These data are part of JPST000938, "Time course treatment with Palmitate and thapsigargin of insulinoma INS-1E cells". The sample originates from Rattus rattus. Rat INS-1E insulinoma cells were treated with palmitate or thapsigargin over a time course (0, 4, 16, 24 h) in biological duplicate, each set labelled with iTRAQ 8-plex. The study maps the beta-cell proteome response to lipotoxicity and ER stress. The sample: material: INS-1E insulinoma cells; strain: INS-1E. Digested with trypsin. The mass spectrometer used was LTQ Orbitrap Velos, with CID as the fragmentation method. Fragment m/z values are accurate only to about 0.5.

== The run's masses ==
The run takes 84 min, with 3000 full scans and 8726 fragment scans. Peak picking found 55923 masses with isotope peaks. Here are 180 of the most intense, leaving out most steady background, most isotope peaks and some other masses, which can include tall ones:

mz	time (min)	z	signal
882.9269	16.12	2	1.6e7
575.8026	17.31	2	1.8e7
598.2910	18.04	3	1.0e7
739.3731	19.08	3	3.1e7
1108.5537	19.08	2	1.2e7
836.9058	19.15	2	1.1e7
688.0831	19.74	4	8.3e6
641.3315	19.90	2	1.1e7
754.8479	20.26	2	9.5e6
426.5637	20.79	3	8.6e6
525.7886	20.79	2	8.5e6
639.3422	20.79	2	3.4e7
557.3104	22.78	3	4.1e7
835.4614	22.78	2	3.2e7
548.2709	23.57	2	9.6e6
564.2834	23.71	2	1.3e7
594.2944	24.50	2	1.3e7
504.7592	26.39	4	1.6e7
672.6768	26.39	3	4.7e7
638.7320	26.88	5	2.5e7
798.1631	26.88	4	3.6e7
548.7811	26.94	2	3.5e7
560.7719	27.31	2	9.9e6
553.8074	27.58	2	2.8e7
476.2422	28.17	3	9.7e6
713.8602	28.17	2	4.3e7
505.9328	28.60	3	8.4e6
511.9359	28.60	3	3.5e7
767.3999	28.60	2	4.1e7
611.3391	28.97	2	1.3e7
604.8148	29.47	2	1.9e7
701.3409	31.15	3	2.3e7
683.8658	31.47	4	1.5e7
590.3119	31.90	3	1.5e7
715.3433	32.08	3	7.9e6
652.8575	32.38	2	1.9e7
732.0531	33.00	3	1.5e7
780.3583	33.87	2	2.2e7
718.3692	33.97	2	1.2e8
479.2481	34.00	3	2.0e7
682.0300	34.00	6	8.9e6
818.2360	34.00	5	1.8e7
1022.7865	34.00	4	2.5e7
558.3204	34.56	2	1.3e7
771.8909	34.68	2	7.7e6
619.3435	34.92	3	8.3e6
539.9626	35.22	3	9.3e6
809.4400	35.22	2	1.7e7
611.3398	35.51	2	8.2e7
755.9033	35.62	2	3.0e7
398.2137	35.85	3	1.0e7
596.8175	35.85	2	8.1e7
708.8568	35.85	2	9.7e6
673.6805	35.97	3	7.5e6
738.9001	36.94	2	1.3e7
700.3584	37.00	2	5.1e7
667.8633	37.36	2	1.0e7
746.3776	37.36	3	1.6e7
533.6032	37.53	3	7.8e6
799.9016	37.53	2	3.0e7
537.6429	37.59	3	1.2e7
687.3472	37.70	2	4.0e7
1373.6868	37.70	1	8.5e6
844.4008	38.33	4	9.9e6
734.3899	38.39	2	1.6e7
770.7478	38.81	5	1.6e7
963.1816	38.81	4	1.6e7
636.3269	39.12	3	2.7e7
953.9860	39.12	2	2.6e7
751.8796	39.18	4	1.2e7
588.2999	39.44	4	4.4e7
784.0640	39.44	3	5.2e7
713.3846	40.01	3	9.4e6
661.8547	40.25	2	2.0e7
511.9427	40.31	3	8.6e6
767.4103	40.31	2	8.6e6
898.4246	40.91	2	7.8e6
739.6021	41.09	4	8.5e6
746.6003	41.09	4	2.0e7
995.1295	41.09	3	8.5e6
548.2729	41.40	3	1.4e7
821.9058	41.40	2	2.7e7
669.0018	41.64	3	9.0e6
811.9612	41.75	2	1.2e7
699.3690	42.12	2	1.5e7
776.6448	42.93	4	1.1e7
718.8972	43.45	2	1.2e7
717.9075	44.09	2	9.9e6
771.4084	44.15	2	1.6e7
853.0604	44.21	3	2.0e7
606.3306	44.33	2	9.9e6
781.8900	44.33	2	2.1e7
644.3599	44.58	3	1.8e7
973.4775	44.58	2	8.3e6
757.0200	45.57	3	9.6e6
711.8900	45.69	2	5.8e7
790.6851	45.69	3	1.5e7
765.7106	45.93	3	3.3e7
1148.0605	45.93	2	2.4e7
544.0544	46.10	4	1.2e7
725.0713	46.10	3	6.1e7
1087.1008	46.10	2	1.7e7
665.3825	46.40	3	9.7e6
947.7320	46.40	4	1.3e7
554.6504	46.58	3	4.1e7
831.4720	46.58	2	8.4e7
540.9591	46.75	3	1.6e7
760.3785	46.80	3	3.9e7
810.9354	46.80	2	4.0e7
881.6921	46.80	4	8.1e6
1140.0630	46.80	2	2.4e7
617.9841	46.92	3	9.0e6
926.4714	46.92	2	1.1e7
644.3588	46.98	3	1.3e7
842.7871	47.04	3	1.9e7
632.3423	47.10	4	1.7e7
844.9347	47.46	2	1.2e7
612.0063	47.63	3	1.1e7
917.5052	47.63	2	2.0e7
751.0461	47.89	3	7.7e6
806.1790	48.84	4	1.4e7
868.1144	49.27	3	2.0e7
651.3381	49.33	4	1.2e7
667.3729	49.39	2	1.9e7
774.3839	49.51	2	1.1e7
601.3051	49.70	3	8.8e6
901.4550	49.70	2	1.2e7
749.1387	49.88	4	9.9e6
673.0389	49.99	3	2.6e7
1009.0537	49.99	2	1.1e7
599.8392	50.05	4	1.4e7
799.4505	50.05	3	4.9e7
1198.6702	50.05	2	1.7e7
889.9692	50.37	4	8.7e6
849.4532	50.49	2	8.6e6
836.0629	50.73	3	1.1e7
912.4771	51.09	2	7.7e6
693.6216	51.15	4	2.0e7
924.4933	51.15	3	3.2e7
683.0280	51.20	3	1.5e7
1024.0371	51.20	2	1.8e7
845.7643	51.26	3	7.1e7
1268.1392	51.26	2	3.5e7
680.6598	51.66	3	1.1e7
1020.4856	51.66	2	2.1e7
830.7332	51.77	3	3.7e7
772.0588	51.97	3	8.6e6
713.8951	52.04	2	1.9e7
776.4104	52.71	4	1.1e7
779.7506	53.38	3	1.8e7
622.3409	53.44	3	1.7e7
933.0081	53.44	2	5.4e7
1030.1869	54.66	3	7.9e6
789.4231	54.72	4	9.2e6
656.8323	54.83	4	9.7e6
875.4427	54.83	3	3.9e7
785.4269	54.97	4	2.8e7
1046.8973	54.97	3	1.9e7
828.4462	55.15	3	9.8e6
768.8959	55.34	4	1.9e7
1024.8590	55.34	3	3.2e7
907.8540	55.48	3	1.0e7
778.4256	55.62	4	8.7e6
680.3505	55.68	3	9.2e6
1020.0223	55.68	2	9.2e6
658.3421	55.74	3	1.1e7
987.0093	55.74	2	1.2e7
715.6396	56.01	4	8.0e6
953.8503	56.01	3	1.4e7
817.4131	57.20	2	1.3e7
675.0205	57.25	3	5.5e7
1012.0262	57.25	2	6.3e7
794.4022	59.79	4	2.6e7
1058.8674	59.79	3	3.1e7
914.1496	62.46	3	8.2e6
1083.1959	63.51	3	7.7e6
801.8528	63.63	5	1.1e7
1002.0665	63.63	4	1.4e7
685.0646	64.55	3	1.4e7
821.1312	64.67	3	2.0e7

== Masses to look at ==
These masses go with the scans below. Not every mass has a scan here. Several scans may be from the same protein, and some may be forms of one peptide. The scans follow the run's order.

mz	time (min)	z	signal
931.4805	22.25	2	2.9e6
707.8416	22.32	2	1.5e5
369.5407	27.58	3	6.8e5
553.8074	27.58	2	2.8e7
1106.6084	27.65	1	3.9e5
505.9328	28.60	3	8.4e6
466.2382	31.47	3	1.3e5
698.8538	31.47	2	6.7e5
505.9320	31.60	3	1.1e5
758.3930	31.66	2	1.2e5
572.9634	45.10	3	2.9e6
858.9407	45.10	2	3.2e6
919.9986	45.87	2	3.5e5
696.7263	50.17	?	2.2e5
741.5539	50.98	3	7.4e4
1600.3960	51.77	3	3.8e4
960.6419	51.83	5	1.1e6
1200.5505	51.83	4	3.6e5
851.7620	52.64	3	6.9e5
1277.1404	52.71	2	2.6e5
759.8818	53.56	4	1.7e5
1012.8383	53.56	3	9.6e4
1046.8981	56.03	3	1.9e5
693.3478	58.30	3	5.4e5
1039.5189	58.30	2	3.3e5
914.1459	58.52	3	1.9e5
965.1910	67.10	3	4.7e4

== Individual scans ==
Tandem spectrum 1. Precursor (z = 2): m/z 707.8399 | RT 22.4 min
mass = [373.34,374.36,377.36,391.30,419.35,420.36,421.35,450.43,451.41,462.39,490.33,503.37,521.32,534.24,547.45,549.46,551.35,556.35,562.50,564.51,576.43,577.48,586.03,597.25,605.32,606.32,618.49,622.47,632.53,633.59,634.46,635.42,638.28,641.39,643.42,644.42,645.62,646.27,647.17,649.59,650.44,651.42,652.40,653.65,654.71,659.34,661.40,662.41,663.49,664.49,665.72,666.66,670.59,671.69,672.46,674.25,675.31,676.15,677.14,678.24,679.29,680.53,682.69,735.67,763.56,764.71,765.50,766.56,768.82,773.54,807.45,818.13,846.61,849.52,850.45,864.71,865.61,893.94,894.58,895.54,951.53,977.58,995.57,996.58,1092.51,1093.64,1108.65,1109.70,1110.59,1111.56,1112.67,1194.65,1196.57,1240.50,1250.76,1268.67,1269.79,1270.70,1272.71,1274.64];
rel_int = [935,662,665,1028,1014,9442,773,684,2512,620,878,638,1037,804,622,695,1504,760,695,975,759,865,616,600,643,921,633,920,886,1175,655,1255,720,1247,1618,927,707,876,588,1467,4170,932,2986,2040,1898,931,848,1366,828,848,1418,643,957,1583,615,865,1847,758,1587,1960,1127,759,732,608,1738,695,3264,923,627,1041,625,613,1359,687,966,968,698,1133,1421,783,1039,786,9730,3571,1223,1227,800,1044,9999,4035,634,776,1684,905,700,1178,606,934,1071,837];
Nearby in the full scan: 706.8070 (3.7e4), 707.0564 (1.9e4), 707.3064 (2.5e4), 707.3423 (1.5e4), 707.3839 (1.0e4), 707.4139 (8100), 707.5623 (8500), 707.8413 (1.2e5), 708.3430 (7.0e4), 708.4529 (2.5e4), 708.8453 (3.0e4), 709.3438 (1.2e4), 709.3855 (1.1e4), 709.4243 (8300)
Leading candidate: (+304.21)-DTEITC(+57.02)SER (firm)
Protein: Epithelial cell adhesion molecule (Epcam, O55159, Rattus norvegicus)
Assigned peaks: 995.57 is y8 | 420.36 is b1 | 650.44 is b3 | 996.58 is y8 isotope | 765.50 is y6 | 652.40 is y5 | 763.56 is b4 | 551.35 is y4 | 894.58 is y7 | 846.61 is b5-H2O | 1093.64 is b7-H2O | 521.32 is b2 | 391.30 is y3 | 864.71 is b5 | 373.34 is y3-H2O | 651.42 is b3 isotope | 766.56 is y6 isotope | 622.47 is a3 | 632.53 is b3-H2O | 977.58 is y8-H2O | 895.54 is y7 isotope | 421.35 is b1 isotope | 764.71 is b4 isotope | 503.37 is b2-H2O

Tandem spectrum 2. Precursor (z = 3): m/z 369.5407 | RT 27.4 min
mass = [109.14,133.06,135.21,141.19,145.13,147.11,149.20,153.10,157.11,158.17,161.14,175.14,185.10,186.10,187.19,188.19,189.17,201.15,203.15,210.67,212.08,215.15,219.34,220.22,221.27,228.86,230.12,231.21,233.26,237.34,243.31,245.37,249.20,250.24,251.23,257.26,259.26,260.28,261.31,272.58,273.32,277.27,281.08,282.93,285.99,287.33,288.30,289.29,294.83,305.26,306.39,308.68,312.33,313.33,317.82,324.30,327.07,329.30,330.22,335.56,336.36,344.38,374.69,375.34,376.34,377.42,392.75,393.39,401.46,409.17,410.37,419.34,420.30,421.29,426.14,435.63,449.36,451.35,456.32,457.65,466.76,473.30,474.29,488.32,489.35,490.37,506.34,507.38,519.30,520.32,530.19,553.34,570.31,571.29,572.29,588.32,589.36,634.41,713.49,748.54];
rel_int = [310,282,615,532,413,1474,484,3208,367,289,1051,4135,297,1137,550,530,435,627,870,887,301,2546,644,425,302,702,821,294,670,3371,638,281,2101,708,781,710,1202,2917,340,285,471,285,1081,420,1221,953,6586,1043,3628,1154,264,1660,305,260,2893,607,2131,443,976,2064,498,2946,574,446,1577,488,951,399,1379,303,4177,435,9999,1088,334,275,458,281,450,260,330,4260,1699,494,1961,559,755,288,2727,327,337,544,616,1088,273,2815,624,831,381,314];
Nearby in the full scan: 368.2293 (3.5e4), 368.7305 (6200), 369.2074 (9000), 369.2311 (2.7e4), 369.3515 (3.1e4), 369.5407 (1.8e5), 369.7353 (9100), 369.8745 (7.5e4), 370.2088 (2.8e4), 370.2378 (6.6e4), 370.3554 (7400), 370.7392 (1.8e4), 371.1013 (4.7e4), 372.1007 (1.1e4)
Leading candidate: (+304.21)-DVDNALR (firm)
Protein: Talin 1 (Tln1, A0A8I6ABG6, Rattus norvegicus)
Assigned peaks: 420.30 is b1 | 288.30 is y2 | 473.30 is y4 | 410.37 is b5 2+ | 175.14 is y1 | 294.83 is y5 2+ | 237.34 is y4 2+ | 344.38 is y6 2+ | 588.32 is y5 | 519.30 is b2 | 474.29 is y4 isotope | 401.46 is b5-H2O 2+ | 421.29 is b1 isotope | 571.29 is y5-NH3 | 634.41 is b3 | 589.36 is y5 isotope | 520.32 is b2 isotope | 572.29 is y5-NH3 isotope

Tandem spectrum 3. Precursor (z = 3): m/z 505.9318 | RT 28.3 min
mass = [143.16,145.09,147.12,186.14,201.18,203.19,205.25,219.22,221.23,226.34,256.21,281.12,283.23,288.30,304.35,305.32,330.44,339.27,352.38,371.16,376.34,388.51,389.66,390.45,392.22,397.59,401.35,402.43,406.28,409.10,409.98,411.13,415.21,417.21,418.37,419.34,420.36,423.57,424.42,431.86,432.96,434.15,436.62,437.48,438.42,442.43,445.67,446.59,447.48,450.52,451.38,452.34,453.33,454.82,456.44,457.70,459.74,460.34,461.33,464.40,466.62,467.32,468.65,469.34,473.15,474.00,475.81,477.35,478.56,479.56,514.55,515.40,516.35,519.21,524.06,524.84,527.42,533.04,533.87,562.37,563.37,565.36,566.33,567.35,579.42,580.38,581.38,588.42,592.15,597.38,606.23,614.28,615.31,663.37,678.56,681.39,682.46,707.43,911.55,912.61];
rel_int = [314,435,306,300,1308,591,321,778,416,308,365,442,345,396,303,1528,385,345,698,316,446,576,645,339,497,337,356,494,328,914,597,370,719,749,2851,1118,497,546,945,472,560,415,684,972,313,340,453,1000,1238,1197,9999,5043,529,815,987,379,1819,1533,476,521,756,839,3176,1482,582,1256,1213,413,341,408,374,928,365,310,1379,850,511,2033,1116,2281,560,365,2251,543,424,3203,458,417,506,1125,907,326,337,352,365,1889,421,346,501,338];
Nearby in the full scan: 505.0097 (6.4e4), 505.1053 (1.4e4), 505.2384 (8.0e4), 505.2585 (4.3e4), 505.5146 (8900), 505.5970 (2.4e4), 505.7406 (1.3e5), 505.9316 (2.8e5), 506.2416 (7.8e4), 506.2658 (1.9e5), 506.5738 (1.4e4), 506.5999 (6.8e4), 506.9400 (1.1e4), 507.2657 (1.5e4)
Leading candidate: (+304.21)-FNDGTD(-18.01)EK(+304.21) (tentative); else (+304.21)-FNDGT(-18.01)DEK(+304.21) (speculative)
Protein: ATP synthase F(1) complex subunit alpha, mitochondrial (Atp5f1a, P15999, Rattus norvegicus)
Assigned peaks, taking the likeliest candidate: 451.38 is y1 | 580.38 is y2 | 468.65 is b6 2+ | 418.37 is y5 2+ | 562.37 is y2-H2O | 566.33 is b2 | 533.04 is y7 2+ | 681.39 is b3 | 459.74 is b6-H2O 2+ | 475.81 is y6 2+ | 424.42 is a1 | 567.35 is b2 isotope | 581.38 is y2 isotope | 682.46 is b3 isotope | 663.37 is b3-H2O

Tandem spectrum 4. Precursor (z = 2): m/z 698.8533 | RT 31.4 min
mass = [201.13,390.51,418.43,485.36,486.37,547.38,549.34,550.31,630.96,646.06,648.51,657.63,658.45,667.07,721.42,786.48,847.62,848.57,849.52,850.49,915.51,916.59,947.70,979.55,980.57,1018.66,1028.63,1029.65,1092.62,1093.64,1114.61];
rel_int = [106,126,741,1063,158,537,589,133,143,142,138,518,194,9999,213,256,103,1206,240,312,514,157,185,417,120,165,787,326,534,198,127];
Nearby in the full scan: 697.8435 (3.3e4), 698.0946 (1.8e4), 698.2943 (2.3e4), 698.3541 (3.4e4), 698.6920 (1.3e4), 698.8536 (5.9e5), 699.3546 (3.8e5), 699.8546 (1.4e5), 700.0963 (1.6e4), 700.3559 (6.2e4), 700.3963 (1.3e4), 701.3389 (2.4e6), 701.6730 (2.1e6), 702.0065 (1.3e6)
Leading candidate: (+304.21)-LEEGDVAM(+15.99)GR (firm)
Protein: Protein RRP5 homolog (Pdcd11, D3ZNI3, Rattus norvegicus)
Assigned peaks: 848.57 is b5 | 418.43 is b1 | 549.34 is y5 | 547.38 is b2 | 979.55 is y9 | 850.49 is y8 | 849.52 is b5 isotope | 721.42 is y7 | 947.70 is b6 | 1018.66 is b7 | 648.51 is a3 | 550.31 is y5 isotope | 980.57 is y9 isotope

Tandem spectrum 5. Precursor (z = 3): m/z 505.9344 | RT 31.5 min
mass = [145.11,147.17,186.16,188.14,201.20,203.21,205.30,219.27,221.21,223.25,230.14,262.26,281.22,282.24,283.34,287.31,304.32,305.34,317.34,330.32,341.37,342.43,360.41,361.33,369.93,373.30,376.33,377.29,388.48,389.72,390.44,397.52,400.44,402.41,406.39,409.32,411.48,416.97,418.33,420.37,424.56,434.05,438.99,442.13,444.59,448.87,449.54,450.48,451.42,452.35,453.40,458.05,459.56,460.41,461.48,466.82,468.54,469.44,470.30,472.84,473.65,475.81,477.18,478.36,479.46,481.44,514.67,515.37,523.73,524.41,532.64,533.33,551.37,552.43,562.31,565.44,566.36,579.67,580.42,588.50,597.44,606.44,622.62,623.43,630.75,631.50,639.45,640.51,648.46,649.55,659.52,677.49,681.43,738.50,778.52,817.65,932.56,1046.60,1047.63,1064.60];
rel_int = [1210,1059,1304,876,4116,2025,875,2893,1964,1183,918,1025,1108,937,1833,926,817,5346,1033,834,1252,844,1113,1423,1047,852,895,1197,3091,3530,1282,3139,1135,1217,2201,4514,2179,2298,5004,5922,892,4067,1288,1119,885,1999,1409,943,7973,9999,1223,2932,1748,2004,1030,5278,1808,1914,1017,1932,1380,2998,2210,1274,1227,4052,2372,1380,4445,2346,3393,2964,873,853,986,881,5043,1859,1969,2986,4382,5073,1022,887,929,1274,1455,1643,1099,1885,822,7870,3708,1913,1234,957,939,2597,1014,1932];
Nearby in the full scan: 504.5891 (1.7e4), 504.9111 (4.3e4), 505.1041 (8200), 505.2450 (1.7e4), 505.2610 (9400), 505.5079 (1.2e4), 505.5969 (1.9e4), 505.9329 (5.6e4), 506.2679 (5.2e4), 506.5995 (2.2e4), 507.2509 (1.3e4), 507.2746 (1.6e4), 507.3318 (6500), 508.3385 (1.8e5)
Leading candidate: (+304.21)-FNDGTD(-18.01)EK(+304.21) (good)
Protein: ATP synthase F(1) complex subunit alpha, mitochondrial (Atp5f1a, P15999, Rattus norvegicus)
Assigned peaks: 452.35 is b1 | 451.42 is y1 | 677.49 is y3 | 420.37 is b5 2+ | 566.36 is b2 | 418.33 is y5 2+ | 681.43 is b3 | 389.72 is y4 2+ | 475.81 is y6 2+ | 580.42 is y2 | 1064.60 is y7 | 738.50 is b4 | 778.52 is y4 | 453.40 is b1 isotope | 369.93 is b4 2+

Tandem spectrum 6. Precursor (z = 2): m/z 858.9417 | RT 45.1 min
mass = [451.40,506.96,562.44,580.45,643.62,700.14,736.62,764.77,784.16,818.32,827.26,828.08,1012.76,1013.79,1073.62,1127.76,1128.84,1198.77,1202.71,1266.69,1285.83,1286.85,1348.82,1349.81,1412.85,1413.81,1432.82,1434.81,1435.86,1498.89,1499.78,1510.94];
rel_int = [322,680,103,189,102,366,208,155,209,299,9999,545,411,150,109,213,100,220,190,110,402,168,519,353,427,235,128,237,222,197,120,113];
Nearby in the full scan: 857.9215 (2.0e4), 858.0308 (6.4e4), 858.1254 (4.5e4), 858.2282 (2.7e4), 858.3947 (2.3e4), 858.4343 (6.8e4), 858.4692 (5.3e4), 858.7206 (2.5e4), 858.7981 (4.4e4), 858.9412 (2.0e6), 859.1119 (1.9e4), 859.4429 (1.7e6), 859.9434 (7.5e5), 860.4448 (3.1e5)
Leading candidate: (+42.01)-M(+15.99)ELSADYLREK(+304.21) (firm)
Protein: BolA-like protein 2 (Bola2, D4A9P7, Rattus norvegicus)
Assigned peaks: 506.96 is y5 2+ | 1012.76 is y5 | 1285.83 is y8 | 700.14 is y9 2+ | 451.40 is y1 | 1198.77 is y7 | 1127.76 is y6 | 736.62 is y3 | 580.45 is y2 | 1286.85 is y8 isotope | 1013.79 is y5 isotope | 1266.69 is b10 | 1128.84 is y6 isotope

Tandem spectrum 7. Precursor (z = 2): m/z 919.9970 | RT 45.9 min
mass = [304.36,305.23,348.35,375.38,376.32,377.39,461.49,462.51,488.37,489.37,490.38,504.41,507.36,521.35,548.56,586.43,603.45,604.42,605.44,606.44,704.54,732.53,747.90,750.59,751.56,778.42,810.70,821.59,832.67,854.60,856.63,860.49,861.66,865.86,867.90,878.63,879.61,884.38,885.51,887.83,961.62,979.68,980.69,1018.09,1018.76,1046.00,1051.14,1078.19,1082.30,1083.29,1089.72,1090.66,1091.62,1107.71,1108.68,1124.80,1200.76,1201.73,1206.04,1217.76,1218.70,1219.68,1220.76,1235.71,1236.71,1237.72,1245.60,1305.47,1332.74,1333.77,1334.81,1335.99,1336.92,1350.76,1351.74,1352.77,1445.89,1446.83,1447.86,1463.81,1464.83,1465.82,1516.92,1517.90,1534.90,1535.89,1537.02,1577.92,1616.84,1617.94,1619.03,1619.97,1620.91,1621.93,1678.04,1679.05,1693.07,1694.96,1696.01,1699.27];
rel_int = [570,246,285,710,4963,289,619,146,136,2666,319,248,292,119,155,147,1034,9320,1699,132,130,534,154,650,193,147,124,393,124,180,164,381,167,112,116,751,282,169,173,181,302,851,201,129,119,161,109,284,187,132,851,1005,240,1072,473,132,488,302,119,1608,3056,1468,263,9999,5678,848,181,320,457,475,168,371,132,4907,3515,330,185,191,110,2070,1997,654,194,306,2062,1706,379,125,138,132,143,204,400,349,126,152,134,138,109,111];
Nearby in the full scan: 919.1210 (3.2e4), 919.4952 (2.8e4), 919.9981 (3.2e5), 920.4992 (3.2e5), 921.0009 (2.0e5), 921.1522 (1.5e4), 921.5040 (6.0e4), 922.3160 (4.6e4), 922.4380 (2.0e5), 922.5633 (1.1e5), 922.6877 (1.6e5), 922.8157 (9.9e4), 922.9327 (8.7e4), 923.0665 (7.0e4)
Leading candidate: (+304.21)-AQDTQIGAM(+15.99)LMAIR (good)
Protein: Thymidine phosphorylase (Tymp, Q5FVR2, Rattus norvegicus)
Assigned peaks: 376.32 is b1 | 1218.70 is b9-H2O | 1463.81 is y13 | 1534.90 is b12-NH3 | 1464.83 is y13 isotope | 1535.89 is b12-NH3 isotope | 603.45 is y5 | 1089.72 is b8 | 878.63 is y8 | 750.59 is y6 | 1333.77 is b10-NH3 isotope | 1332.74 is b10-NH3 | 821.59 is y7 | 860.49 is y8-H2O | 490.38 is y4 | 961.62 is b6 | 377.39 is b1 isotope | 348.35 is a1 | 879.61 is y8 isotope | 504.41 is b2 | 751.56 is y6 isotope | 861.66 is y8-H2O isotope

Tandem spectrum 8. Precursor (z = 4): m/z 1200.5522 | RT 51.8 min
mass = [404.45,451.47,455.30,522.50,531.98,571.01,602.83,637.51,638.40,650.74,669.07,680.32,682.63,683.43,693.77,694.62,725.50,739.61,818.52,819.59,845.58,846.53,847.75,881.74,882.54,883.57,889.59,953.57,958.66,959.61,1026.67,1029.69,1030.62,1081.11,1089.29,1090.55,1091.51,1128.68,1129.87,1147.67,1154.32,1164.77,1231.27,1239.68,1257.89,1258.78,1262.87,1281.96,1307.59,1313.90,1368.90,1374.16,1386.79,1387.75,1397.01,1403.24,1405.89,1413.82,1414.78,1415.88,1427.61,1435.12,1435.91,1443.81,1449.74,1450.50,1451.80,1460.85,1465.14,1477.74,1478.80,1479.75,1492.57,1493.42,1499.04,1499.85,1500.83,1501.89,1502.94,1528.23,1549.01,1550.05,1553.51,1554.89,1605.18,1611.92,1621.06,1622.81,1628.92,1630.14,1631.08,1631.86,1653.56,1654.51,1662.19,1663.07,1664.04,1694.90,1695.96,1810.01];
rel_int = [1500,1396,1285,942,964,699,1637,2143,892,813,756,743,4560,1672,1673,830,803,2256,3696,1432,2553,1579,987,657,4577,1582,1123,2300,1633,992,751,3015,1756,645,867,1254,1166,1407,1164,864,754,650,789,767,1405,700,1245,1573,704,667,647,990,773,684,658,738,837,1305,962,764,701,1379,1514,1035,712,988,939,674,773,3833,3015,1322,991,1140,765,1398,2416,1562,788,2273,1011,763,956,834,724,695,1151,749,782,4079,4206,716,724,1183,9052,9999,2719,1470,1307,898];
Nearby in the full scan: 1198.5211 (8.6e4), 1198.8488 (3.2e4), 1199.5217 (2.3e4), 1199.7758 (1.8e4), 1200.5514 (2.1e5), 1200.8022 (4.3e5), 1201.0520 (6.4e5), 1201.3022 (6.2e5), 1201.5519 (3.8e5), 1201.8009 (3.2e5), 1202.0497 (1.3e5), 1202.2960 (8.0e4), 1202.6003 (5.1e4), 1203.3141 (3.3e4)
Leading candidate: (+304.21)-VSM(+15.99)EDAHNC(+57.02)IPELDNETAM(+15.99)FSVYDGHGGEEVALYC(+57.02)AK(+304.21) (firm)
Protein: Protein phosphatase 1G (Ppm1g, F1LNI5, Rattus norvegicus)
Assigned peaks: 1662.19 is y27 2+ | 882.54 is b5 | 682.63 is y3 | 1477.74 is b10 | 818.52 is y19 3+ | 1029.69 is y6 | 1478.80 is b10 isotope | 845.58 is y4 | 1500.83 is y11 | 953.57 is b6 | 739.61 is b10 2+ | 1030.62 is y6 isotope | 683.43 is y3 isotope | 602.83 is b8 2+ | 958.66 is y5 | 883.57 is b5 isotope | 846.53 is y4 isotope | 1501.89 is y11 isotope | 404.45 is b1 | 1694.90 is y13 | 1128.68 is y7 | 1257.89 is y8 | 451.47 is y1 | 1435.12 is y23 2+ | 1695.96 is y13 isotope | 1090.55 is b7 | 1262.87 is y20 2+ | 1129.87 is y7 isotope | 1443.81 is y10 | 1549.01 is y25 2+ | 959.61 is y5 isotope | 1492.57 is y24 2+ | 1553.51 is b24 2+ | 522.50 is y2 | 1810.01 is y14 | 1386.79 is y9 | 1449.74 is a10 | 1258.78 is y8 isotope | 1387.75 is y9 isotope

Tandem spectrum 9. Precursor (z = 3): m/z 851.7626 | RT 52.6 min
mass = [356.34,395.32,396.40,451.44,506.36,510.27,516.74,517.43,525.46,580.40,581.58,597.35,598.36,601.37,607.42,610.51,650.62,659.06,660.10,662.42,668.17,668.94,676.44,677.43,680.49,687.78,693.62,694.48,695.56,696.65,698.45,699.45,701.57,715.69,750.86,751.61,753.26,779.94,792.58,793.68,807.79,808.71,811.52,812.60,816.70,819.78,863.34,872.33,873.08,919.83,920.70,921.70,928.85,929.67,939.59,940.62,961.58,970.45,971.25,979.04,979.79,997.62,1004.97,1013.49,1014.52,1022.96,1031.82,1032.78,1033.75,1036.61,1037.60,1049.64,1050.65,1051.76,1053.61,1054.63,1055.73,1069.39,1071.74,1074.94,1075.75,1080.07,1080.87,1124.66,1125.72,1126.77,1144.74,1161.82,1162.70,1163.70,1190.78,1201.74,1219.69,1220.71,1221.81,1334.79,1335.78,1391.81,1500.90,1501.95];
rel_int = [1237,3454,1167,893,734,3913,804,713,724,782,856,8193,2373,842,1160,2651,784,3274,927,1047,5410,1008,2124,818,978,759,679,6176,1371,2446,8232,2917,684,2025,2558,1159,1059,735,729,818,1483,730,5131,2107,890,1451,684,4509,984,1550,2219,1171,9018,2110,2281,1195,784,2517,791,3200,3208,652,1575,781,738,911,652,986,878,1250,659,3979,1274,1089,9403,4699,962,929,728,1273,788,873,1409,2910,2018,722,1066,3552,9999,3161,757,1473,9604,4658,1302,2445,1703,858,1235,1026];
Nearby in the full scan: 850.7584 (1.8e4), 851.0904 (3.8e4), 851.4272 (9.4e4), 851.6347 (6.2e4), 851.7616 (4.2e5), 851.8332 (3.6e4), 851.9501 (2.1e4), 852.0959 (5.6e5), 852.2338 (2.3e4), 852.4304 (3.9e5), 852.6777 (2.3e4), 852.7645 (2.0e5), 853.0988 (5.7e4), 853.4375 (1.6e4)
Leading candidate: (+304.21)-SNTSPEELGPLANQLTSDYGR (firm)
Protein: Talin 1 (Tln1, A0A8I6ABG6, Rattus norvegicus)
Assigned peaks: 1162.70 is b8 | 1219.69 is b9 | 1053.61 is y9 | 928.85 is b15 2+ | 698.45 is y6 | 597.35 is y5 | 694.48 is b4 | 668.17 is y12 2+ | 811.52 is y7 | 1054.63 is y9 isotope | 1220.71 is b9 isotope | 872.33 is b14 2+ | 1049.64 is b7 | 510.27 is y4 | 1161.82 is b19 2+ | 395.32 is y3 | 659.06 is b10 2+ | 979.04 is b16 2+ | 1163.70 is b8 isotope | 699.45 is y6 isotope | 1124.66 is y10 | 610.51 is y11-H2O 2+ or b9 2+ | 696.65 is y13 2+ | 1334.79 is y12 | 598.36 is y5 isotope | 939.59 is y8 | 920.70 is b6 | 676.44 is b4-H2O | 812.60 is y7 isotope | 715.69 is b11 2+ | 1125.72 is y10 isotope | 1335.78 is y12 isotope | 919.83 is b15-H2O 2+ | 1201.74 is b9-H2O | 695.56 is b4 isotope | 1050.65 is b7 isotope | 1036.61 is y9-NH3 | 1500.90 is b12 | 940.62 is y8 isotope | 921.70 is b6 isotope | 396.40 is y3 isotope | 607.42 is b3 | 1144.74 is b8-H2O | 753.26 is y14 2+ | 1501.95 is b12 isotope | 873.08 is y16-H2O 2+ | 1022.96 is b17 2+ | 1080.07 is b18 2+ | 1391.81 is y13 | 580.40 is y5-NH3 | 506.36 is b2 | 525.46 is b7 2+ | 1037.60 is y9-NH3 isotope

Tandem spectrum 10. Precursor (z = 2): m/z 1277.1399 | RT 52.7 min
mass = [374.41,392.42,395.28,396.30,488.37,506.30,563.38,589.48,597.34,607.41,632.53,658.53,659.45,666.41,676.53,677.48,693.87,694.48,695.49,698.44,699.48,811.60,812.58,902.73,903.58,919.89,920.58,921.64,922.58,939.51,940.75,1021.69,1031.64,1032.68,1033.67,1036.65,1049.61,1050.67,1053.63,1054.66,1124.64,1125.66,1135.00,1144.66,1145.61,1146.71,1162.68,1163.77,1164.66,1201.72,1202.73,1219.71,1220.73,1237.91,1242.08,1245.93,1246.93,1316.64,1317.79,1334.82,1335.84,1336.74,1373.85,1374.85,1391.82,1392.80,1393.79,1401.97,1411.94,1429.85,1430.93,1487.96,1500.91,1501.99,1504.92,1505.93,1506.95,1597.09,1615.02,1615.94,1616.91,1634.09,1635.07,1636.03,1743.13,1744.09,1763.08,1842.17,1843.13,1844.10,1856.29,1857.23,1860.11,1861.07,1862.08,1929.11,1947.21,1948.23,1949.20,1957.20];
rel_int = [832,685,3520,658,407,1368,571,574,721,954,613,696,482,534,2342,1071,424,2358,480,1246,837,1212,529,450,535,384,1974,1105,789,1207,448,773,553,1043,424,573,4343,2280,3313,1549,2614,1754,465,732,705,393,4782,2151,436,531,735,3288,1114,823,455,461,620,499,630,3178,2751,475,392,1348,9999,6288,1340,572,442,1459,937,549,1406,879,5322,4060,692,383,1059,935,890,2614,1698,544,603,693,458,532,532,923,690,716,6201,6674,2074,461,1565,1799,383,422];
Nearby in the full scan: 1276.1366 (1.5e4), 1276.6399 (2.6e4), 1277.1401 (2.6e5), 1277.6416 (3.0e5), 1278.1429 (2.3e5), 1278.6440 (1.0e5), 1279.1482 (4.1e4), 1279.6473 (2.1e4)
The same neutral mass as scan 9, in a different charge state and at about the same time. Recurring here: that scan's y5, y6, y7, y8, y9, y10, y12 and y13.
Leading candidate: (+304.21)-SNTSPEELGPLANQLTSDYGR (firm)
Protein: Talin 1 (Tln1, A0A8I6ABG6, Rattus norvegicus)
Assigned peaks: 1391.82 is y13 | 1861.07 is y17 isotope | 1392.80 is y13 isotope | 1860.11 is y17 | 1504.92 is y14 | 1162.68 is b8 | 1049.61 is b7 | 1505.93 is y14 isotope | 395.28 is y3 | 1053.63 is y9 | 1219.71 is b9 | 1334.82 is y12 | 1335.84 is y12 isotope | 1124.64 is y10 | 1634.09 is y15 | 694.48 is b4 | 676.53 is b4-H2O | 1050.67 is b7 isotope | 1163.77 is b8 isotope | 920.58 is b6 | 1948.23 is y18 isotope | 1125.66 is y10 isotope | 1635.07 is y15 isotope | 1947.21 is y18 | 1054.66 is y9 isotope | 1429.85 is b11 | 1500.91 is b12 | 506.30 is b2 | 1374.85 is y13-NH3 | 698.44 is y6 | 811.60 is y7 | 939.51 is y8 | 921.64 is b6 isotope | 1615.02 is b13 | 1032.68 is b7-NH3 | 607.41 is b3 | 1430.93 is b11 isotope | 1501.99 is b12 isotope | 1237.91 is y11 | 1021.69 is a7 | 1202.73 is b9-NH3 | 1144.66 is b8-H2O | 597.34 is y5 | 1744.09 is b14 isotope | 392.42 is b1 | 396.30 is y3 isotope | 1317.79 is y12-NH3 | 1743.13 is b14 | 589.48 is b3-H2O | 1036.65 is y9-NH3 | 1031.64 is b7-H2O | 1487.96 is y14-NH3 | 903.58 is b6-NH3 | 666.41 is a4 | 1201.72 is b9-H2O | 812.58 is y7 isotope | 695.49 is b4 isotope | 1763.08 is y16 | 1411.94 is b11-H2O | 1033.67 is b7-NH3 isotope | 1957.20 is b16 | 488.37 is b2-H2O | 1373.85 is y13-H2O

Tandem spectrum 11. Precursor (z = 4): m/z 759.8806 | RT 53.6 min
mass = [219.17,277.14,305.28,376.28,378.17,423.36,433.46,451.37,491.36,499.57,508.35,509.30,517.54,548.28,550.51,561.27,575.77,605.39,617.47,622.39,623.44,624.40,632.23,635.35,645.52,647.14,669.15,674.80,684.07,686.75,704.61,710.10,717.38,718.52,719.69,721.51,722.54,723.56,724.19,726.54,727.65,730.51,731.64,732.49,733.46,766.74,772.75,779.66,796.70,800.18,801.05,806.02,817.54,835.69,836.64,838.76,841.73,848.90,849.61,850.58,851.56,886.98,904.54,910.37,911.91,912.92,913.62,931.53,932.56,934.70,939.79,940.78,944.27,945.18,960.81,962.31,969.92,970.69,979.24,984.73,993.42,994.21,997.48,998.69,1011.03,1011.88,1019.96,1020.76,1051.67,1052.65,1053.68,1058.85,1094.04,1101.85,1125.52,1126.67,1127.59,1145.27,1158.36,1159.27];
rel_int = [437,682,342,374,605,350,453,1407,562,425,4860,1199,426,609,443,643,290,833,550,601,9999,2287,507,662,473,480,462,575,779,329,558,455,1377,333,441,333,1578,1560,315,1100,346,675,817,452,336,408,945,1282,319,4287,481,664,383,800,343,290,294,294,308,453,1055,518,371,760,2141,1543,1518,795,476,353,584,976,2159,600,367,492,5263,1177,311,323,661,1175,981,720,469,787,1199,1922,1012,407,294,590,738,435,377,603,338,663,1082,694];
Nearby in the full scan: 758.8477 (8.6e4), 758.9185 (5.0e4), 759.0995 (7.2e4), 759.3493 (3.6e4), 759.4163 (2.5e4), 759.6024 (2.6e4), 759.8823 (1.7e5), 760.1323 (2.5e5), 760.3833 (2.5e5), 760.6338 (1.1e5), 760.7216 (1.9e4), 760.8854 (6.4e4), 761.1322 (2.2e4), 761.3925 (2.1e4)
Leading candidate: (+304.21)-QDSLSSEVDTLK(+304.21)QSC(+57.02)W(+31.99)DLER (good)
Protein: Golgin A3 (Golga3, D3ZLD5, Rattus norvegicus)
Assigned peaks: 944.27 is y12 2+ | 1020.76 is b13 2+ | 779.66 is y9 2+ | 1051.67 is b7 | 997.48 is y7 | 731.64 is b11-H2O 2+ | 835.69 is b5 or y10 2+ | 910.37 is y6 | 635.35 is b3 | 548.28 is b2 | 1052.65 is b7 isotope | 1125.52 is y8

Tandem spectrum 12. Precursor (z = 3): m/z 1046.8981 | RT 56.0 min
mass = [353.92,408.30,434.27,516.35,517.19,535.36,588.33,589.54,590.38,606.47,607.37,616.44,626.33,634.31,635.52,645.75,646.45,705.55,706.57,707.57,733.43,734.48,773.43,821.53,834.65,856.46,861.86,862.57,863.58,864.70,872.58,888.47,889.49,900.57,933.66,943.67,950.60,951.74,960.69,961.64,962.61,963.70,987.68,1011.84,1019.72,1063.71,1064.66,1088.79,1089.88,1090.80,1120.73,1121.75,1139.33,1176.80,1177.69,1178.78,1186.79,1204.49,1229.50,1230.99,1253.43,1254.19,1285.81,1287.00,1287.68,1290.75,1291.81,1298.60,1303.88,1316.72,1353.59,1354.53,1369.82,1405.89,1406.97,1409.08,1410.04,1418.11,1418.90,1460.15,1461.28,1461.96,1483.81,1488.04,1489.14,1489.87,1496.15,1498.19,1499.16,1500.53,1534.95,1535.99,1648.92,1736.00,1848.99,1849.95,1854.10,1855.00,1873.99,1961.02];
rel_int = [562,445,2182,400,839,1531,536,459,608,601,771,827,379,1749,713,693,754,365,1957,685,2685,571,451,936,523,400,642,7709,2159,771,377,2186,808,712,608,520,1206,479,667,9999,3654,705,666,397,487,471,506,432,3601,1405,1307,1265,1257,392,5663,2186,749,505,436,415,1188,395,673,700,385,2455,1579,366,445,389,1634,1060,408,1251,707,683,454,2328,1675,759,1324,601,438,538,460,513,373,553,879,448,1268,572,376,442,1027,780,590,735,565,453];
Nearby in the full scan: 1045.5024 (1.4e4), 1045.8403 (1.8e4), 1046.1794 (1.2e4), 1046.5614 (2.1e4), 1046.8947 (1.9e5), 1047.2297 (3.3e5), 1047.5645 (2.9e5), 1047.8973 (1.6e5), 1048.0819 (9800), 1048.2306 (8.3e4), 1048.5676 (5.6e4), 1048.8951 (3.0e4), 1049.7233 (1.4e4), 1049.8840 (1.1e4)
Leading candidate: (+304.21)-ETVVEVPQVTW(+31.99)EDIGGLEDVK(+304.21)R (good)
Protein: Transitional endoplasmic reticulum ATPase (Vcp, P46462, Rattus norvegicus)
Assigned peaks: 961.64 is b6 | 862.57 is b5 | 1177.69 is y8 | 962.61 is b6 isotope | 1089.88 is y16 2+ | 733.43 is b4 | 1290.75 is y9 | 1178.78 is y8 isotope | 434.27 is b1 | 863.58 is b5 isotope | 706.57 is y3 | 634.31 is b3 | 1353.59 is y21 2+ | 1291.81 is y9 isotope | 535.36 is b2 | 1120.73 is y7 | 1534.95 is y11 | 1139.33 is y17 2+ | 1405.89 is y10 | 950.60 is y5 | 1253.43 is y19 2+ | 1848.99 is b13 | 821.53 is y4 | 616.44 is b3-H2O | 1849.95 is b13 isotope | 1186.79 is b8 | 1855.00 is y13 isotope | 1406.97 is y10 isotope | 707.57 is y3 isotope | 1285.81 is b9 | 606.47 is a3 | 1854.10 is y13 | 1535.99 is y11 isotope | 734.48 is b4 isotope | 353.92 is y3 2+ | 943.67 is b6-H2O | 951.74 is y5 isotope | 1063.71 is y6 | 1369.82 is b10-NH3 | 705.55 is a4

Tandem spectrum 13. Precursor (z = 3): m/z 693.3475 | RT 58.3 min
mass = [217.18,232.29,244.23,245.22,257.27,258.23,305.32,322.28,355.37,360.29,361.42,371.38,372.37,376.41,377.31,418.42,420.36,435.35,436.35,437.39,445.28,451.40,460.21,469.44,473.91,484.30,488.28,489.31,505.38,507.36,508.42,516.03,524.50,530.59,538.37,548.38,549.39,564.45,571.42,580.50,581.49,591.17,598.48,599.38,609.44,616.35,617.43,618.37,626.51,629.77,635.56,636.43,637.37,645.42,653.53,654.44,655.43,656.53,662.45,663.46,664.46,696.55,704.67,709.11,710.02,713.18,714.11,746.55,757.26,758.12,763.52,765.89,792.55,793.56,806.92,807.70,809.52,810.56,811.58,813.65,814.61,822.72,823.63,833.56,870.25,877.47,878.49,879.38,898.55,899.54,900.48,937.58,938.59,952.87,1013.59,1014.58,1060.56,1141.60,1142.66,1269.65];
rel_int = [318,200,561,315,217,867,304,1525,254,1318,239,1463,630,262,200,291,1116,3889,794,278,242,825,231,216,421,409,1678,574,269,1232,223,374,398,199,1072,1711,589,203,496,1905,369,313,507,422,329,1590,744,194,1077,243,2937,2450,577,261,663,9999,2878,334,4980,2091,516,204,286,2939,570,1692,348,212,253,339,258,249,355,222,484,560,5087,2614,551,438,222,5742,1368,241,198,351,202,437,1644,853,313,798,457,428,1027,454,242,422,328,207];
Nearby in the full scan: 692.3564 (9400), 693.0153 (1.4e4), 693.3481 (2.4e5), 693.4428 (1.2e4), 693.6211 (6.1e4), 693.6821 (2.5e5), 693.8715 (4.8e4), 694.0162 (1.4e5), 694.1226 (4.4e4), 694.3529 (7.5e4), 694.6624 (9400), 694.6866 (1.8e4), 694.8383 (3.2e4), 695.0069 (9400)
Leading candidate: (+304.21)-DSFPFDQQFNILM(+15.99)R (firm)
Protein: Cytoplasmic linker associated protein 1 (Clasp1, F1LNQ9, Rattus norvegicus)
Assigned peaks: 654.44 is b3 | 822.72 is b11 2+ | 809.52 is y6 | 662.45 is y5 | 435.35 is y3 | 709.11 is b9 2+ | 635.56 is b8 2+ | 655.43 is b3 isotope | 810.56 is y6 isotope | 663.46 is y5 isotope | 548.38 is y4 | 713.18 is y11 2+ | 898.55 is b5 | 322.28 is y2 | 507.36 is b2 | 420.36 is b1 | 626.51 is b8-H2O 2+ or a3 | 1013.59 is b6 | 899.54 is b5 isotope | 937.58 is y7 | 436.35 is y3 isotope | 549.39 is y4 isotope | 938.59 is y7 isotope | 1014.58 is b6 isotope | 1141.60 is b7 | 1142.66 is b7 isotope | 645.42 is y5-NH3 | 508.42 is b2 isotope | 469.44 is y7 2+ | 1269.65 is b8

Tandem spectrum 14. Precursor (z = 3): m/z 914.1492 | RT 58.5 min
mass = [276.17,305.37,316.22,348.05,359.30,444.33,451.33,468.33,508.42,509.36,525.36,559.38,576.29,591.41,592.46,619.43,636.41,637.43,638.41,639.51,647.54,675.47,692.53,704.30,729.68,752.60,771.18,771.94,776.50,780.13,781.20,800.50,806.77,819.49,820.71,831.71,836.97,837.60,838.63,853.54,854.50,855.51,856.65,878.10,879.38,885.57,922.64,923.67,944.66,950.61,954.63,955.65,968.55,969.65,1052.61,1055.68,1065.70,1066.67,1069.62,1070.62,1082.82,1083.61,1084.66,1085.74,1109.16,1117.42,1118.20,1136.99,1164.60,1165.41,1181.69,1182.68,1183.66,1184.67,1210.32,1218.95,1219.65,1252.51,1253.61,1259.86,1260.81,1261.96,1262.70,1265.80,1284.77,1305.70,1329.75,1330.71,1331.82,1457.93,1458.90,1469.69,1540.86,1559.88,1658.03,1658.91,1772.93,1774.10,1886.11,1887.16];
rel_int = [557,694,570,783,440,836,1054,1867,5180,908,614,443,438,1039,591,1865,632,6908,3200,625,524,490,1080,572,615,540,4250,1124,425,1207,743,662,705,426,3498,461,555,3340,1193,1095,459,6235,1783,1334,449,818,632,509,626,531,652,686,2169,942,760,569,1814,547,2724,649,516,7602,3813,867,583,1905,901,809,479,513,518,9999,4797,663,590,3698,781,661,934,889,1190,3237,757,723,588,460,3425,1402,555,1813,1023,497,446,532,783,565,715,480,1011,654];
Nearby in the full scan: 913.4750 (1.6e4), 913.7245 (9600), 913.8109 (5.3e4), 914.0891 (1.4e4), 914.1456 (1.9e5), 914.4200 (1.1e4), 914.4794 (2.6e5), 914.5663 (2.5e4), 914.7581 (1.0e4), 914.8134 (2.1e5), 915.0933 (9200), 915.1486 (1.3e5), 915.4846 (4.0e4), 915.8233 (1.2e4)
Leading candidate: (+304.21)-YGINTTDIFQTVDLW(+31.99)EGK(+304.21) (good)
Protein: Transgelin-2 (Tagln2, Q5XFX0, Rattus norvegicus)
Assigned peaks: 1182.68 is y7 or b8 | 1083.61 is y6 | 637.43 is y3 | 855.51 is y4 | 508.42 is y2 | 771.18 is b11-H2O 2+ or y10-H2O 2+ | 1084.66 is y6 isotope | 820.71 is b12-H2O 2+ | 1329.75 is b9 | 1069.62 is b7 | 968.55 is y5 | 1117.42 is b16 2+ | 468.33 is b1 | 619.43 is y3-H2O | 1457.93 is b10 | 856.65 is y4 isotope | 1330.71 is b9 isotope | 878.10 is b13-H2O 2+ | 780.13 is y10 2+ or b11 2+ | 853.54 is b5 | 451.33 is y1 | 1458.90 is b10 isotope | 1886.11 is b14 | 969.65 is y5 isotope | 509.36 is y2 isotope | 1136.99 is y17 2+ or b17-H2O 2+ | 1658.03 is b12 | 1265.80 is y8-H2O | 1772.93 is b13 | 1887.16 is b14 isotope | 954.63 is b6 | 1070.62 is b7 isotope | 944.66 is y13 2+ | 729.68 is b10 2+ | 525.36 is b2 | 1658.91 is b12 isotope | 752.60 is b4 | 950.61 is y5-H2O | 1774.10 is b13 isotope | 854.50 is b5 isotope

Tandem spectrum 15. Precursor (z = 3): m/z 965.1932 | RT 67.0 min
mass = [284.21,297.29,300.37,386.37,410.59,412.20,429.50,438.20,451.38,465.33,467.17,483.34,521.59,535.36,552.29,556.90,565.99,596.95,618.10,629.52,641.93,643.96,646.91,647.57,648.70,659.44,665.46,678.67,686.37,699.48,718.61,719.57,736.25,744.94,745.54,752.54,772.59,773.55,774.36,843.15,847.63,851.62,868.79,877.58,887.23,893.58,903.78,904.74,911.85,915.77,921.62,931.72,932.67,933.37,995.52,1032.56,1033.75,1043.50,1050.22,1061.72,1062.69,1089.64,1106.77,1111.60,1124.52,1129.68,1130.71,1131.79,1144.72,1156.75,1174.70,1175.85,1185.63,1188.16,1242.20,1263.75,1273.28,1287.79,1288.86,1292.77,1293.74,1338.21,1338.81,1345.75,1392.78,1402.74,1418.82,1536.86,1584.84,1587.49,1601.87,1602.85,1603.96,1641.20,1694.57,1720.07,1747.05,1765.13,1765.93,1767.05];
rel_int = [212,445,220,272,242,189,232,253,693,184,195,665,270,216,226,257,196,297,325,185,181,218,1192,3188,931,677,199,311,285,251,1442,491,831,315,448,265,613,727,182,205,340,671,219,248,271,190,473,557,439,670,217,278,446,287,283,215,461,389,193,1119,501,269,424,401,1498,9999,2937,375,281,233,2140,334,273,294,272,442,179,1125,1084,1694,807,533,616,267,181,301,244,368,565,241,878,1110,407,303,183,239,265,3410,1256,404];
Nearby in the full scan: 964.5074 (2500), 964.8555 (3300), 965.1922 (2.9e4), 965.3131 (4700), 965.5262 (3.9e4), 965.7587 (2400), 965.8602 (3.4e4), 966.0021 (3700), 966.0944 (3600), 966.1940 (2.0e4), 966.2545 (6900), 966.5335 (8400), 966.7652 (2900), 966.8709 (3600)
Leading candidate: (+304.21)-DGT(-18.01)VLC(+57.02)ELINSLYPEGQAPVK(+304.21) (tentative); else (+304.21)-D(-18.01)GTVLC(+57.02)ELINSLYPEGQAPVK(+304.21) (tentative)
Protein: Transgelin-2 (Tagln2, Q5XFX0, Rattus norvegicus)
Assigned peaks, taking the likeliest candidate: 1129.68 is y8 | 1765.13 is b13 | 647.57 is y3 | 1130.71 is y8 isotope | 1174.70 is b8 | 1292.77 is y9 | 1124.52 is b18 2+ | 718.61 is y4 | 646.91 is y9 2+ | 1287.79 is b9 | 1061.72 is y16 2+ or b7 | 1288.86 is b9 isotope | 648.70 is y3 isotope | 1601.87 is b12 | 736.25 is b11-H2O 2+ | 1293.74 is y9 isotope | 451.38 is y1 | 659.44 is b4 | 772.59 is b5 | 719.57 is y4 isotope | 903.78 is y6 | 932.67 is b6 | 1175.85 is b8 isotope | 744.94 is b11 2+ | 931.72 is b14 2+ | 1720.07 is y13 | 1156.75 is b8-H2O | 629.52 is y3-H2O

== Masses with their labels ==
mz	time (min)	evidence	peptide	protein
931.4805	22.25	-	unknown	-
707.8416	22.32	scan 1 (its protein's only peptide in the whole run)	(+304.21)-DTEITC(+57.02)SER	Epcam (rests on one peptide)
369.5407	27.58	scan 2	(+304.21)-DVDNALR	Tln1
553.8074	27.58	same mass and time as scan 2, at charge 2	(+304.21)-DVDNALR	Tln1
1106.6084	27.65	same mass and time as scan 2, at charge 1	(+304.21)-DVDNALR	Tln1
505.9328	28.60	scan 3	(+304.21)-FNDGTD(-18.01)EK(+304.21) (site uncertain)	Atp5f1a
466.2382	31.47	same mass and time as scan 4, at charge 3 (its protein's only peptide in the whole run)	(+304.21)-LEEGDVAM(+15.99)GR	Pdcd11 (rests on one peptide)
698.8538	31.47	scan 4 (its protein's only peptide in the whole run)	(+304.21)-LEEGDVAM(+15.99)GR	Pdcd11 (rests on one peptide)
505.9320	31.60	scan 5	(+304.21)-FNDGTD(-18.01)EK(+304.21)	Atp5f1a
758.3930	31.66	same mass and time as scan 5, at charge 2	(+304.21)-FNDGTD(-18.01)EK(+304.21)	Atp5f1a
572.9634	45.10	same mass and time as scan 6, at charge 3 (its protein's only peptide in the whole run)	(+42.01)-M(+15.99)ELSADYLREK(+304.21)	Bola2 (rests on one peptide)
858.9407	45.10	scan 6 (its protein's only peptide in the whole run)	(+42.01)-M(+15.99)ELSADYLREK(+304.21)	Bola2 (rests on one peptide)
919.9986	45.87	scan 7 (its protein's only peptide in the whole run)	(+304.21)-AQDTQIGAM(+15.99)LMAIR	Tymp (rests on one peptide)
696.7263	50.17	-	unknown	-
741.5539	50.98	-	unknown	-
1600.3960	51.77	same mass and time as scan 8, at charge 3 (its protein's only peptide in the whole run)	(+304.21)-VSM(+15.99)EDAHNC(+57.02)IPELDNETAM(+15.99)FSVYDGHGGEEVALYC(+57.02)AK(+304.21)	Ppm1g (rests on one peptide)
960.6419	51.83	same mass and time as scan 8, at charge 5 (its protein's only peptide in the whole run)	(+304.21)-VSM(+15.99)EDAHNC(+57.02)IPELDNETAM(+15.99)FSVYDGHGGEEVALYC(+57.02)AK(+304.21)	Ppm1g (rests on one peptide)
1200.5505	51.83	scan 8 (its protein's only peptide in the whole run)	(+304.21)-VSM(+15.99)EDAHNC(+57.02)IPELDNETAM(+15.99)FSVYDGHGGEEVALYC(+57.02)AK(+304.21)	Ppm1g (rests on one peptide)
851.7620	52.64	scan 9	(+304.21)-SNTSPEELGPLANQLTSDYGR	Tln1
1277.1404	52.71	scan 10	(+304.21)-SNTSPEELGPLANQLTSDYGR	Tln1
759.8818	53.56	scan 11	(+304.21)-QDSLSSEVDTLK(+304.21)QSC(+57.02)W(+31.99)DLER	Golga3
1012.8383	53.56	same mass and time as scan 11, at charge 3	(+304.21)-QDSLSSEVDTLK(+304.21)QSC(+57.02)W(+31.99)DLER	Golga3
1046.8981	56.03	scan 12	(+304.21)-ETVVEVPQVTW(+31.99)EDIGGLEDVK(+304.21)R	Vcp
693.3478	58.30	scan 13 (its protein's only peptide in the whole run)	(+304.21)-DSFPFDQQFNILM(+15.99)R	Clasp1 (rests on one peptide)
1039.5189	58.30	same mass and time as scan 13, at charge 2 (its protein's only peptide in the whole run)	(+304.21)-DSFPFDQQFNILM(+15.99)R	Clasp1 (rests on one peptide)
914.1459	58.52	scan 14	(+304.21)-YGINTTDIFQTVDLW(+31.99)EGK(+304.21)	Tagln2
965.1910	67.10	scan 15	(+304.21)-DGT(-18.01)VLC(+57.02)ELINSLYPEGQAPVK(+304.21) (site uncertain)	Tagln2

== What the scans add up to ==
- Scans 2, 9 and 10: 2 peptides of Talin 1 (Tln1, A0A8I6ABG6, Rattus norvegicus). These scans cover residues 1225-1231 and 1892-1912 of its 2558 residues.
- Scans 14 and 15: 2 peptides of Transgelin-2 (Tagln2, Q5XFX0, Rattus norvegicus). These scans cover residues 58-78 and 103-120 of its 199 residues.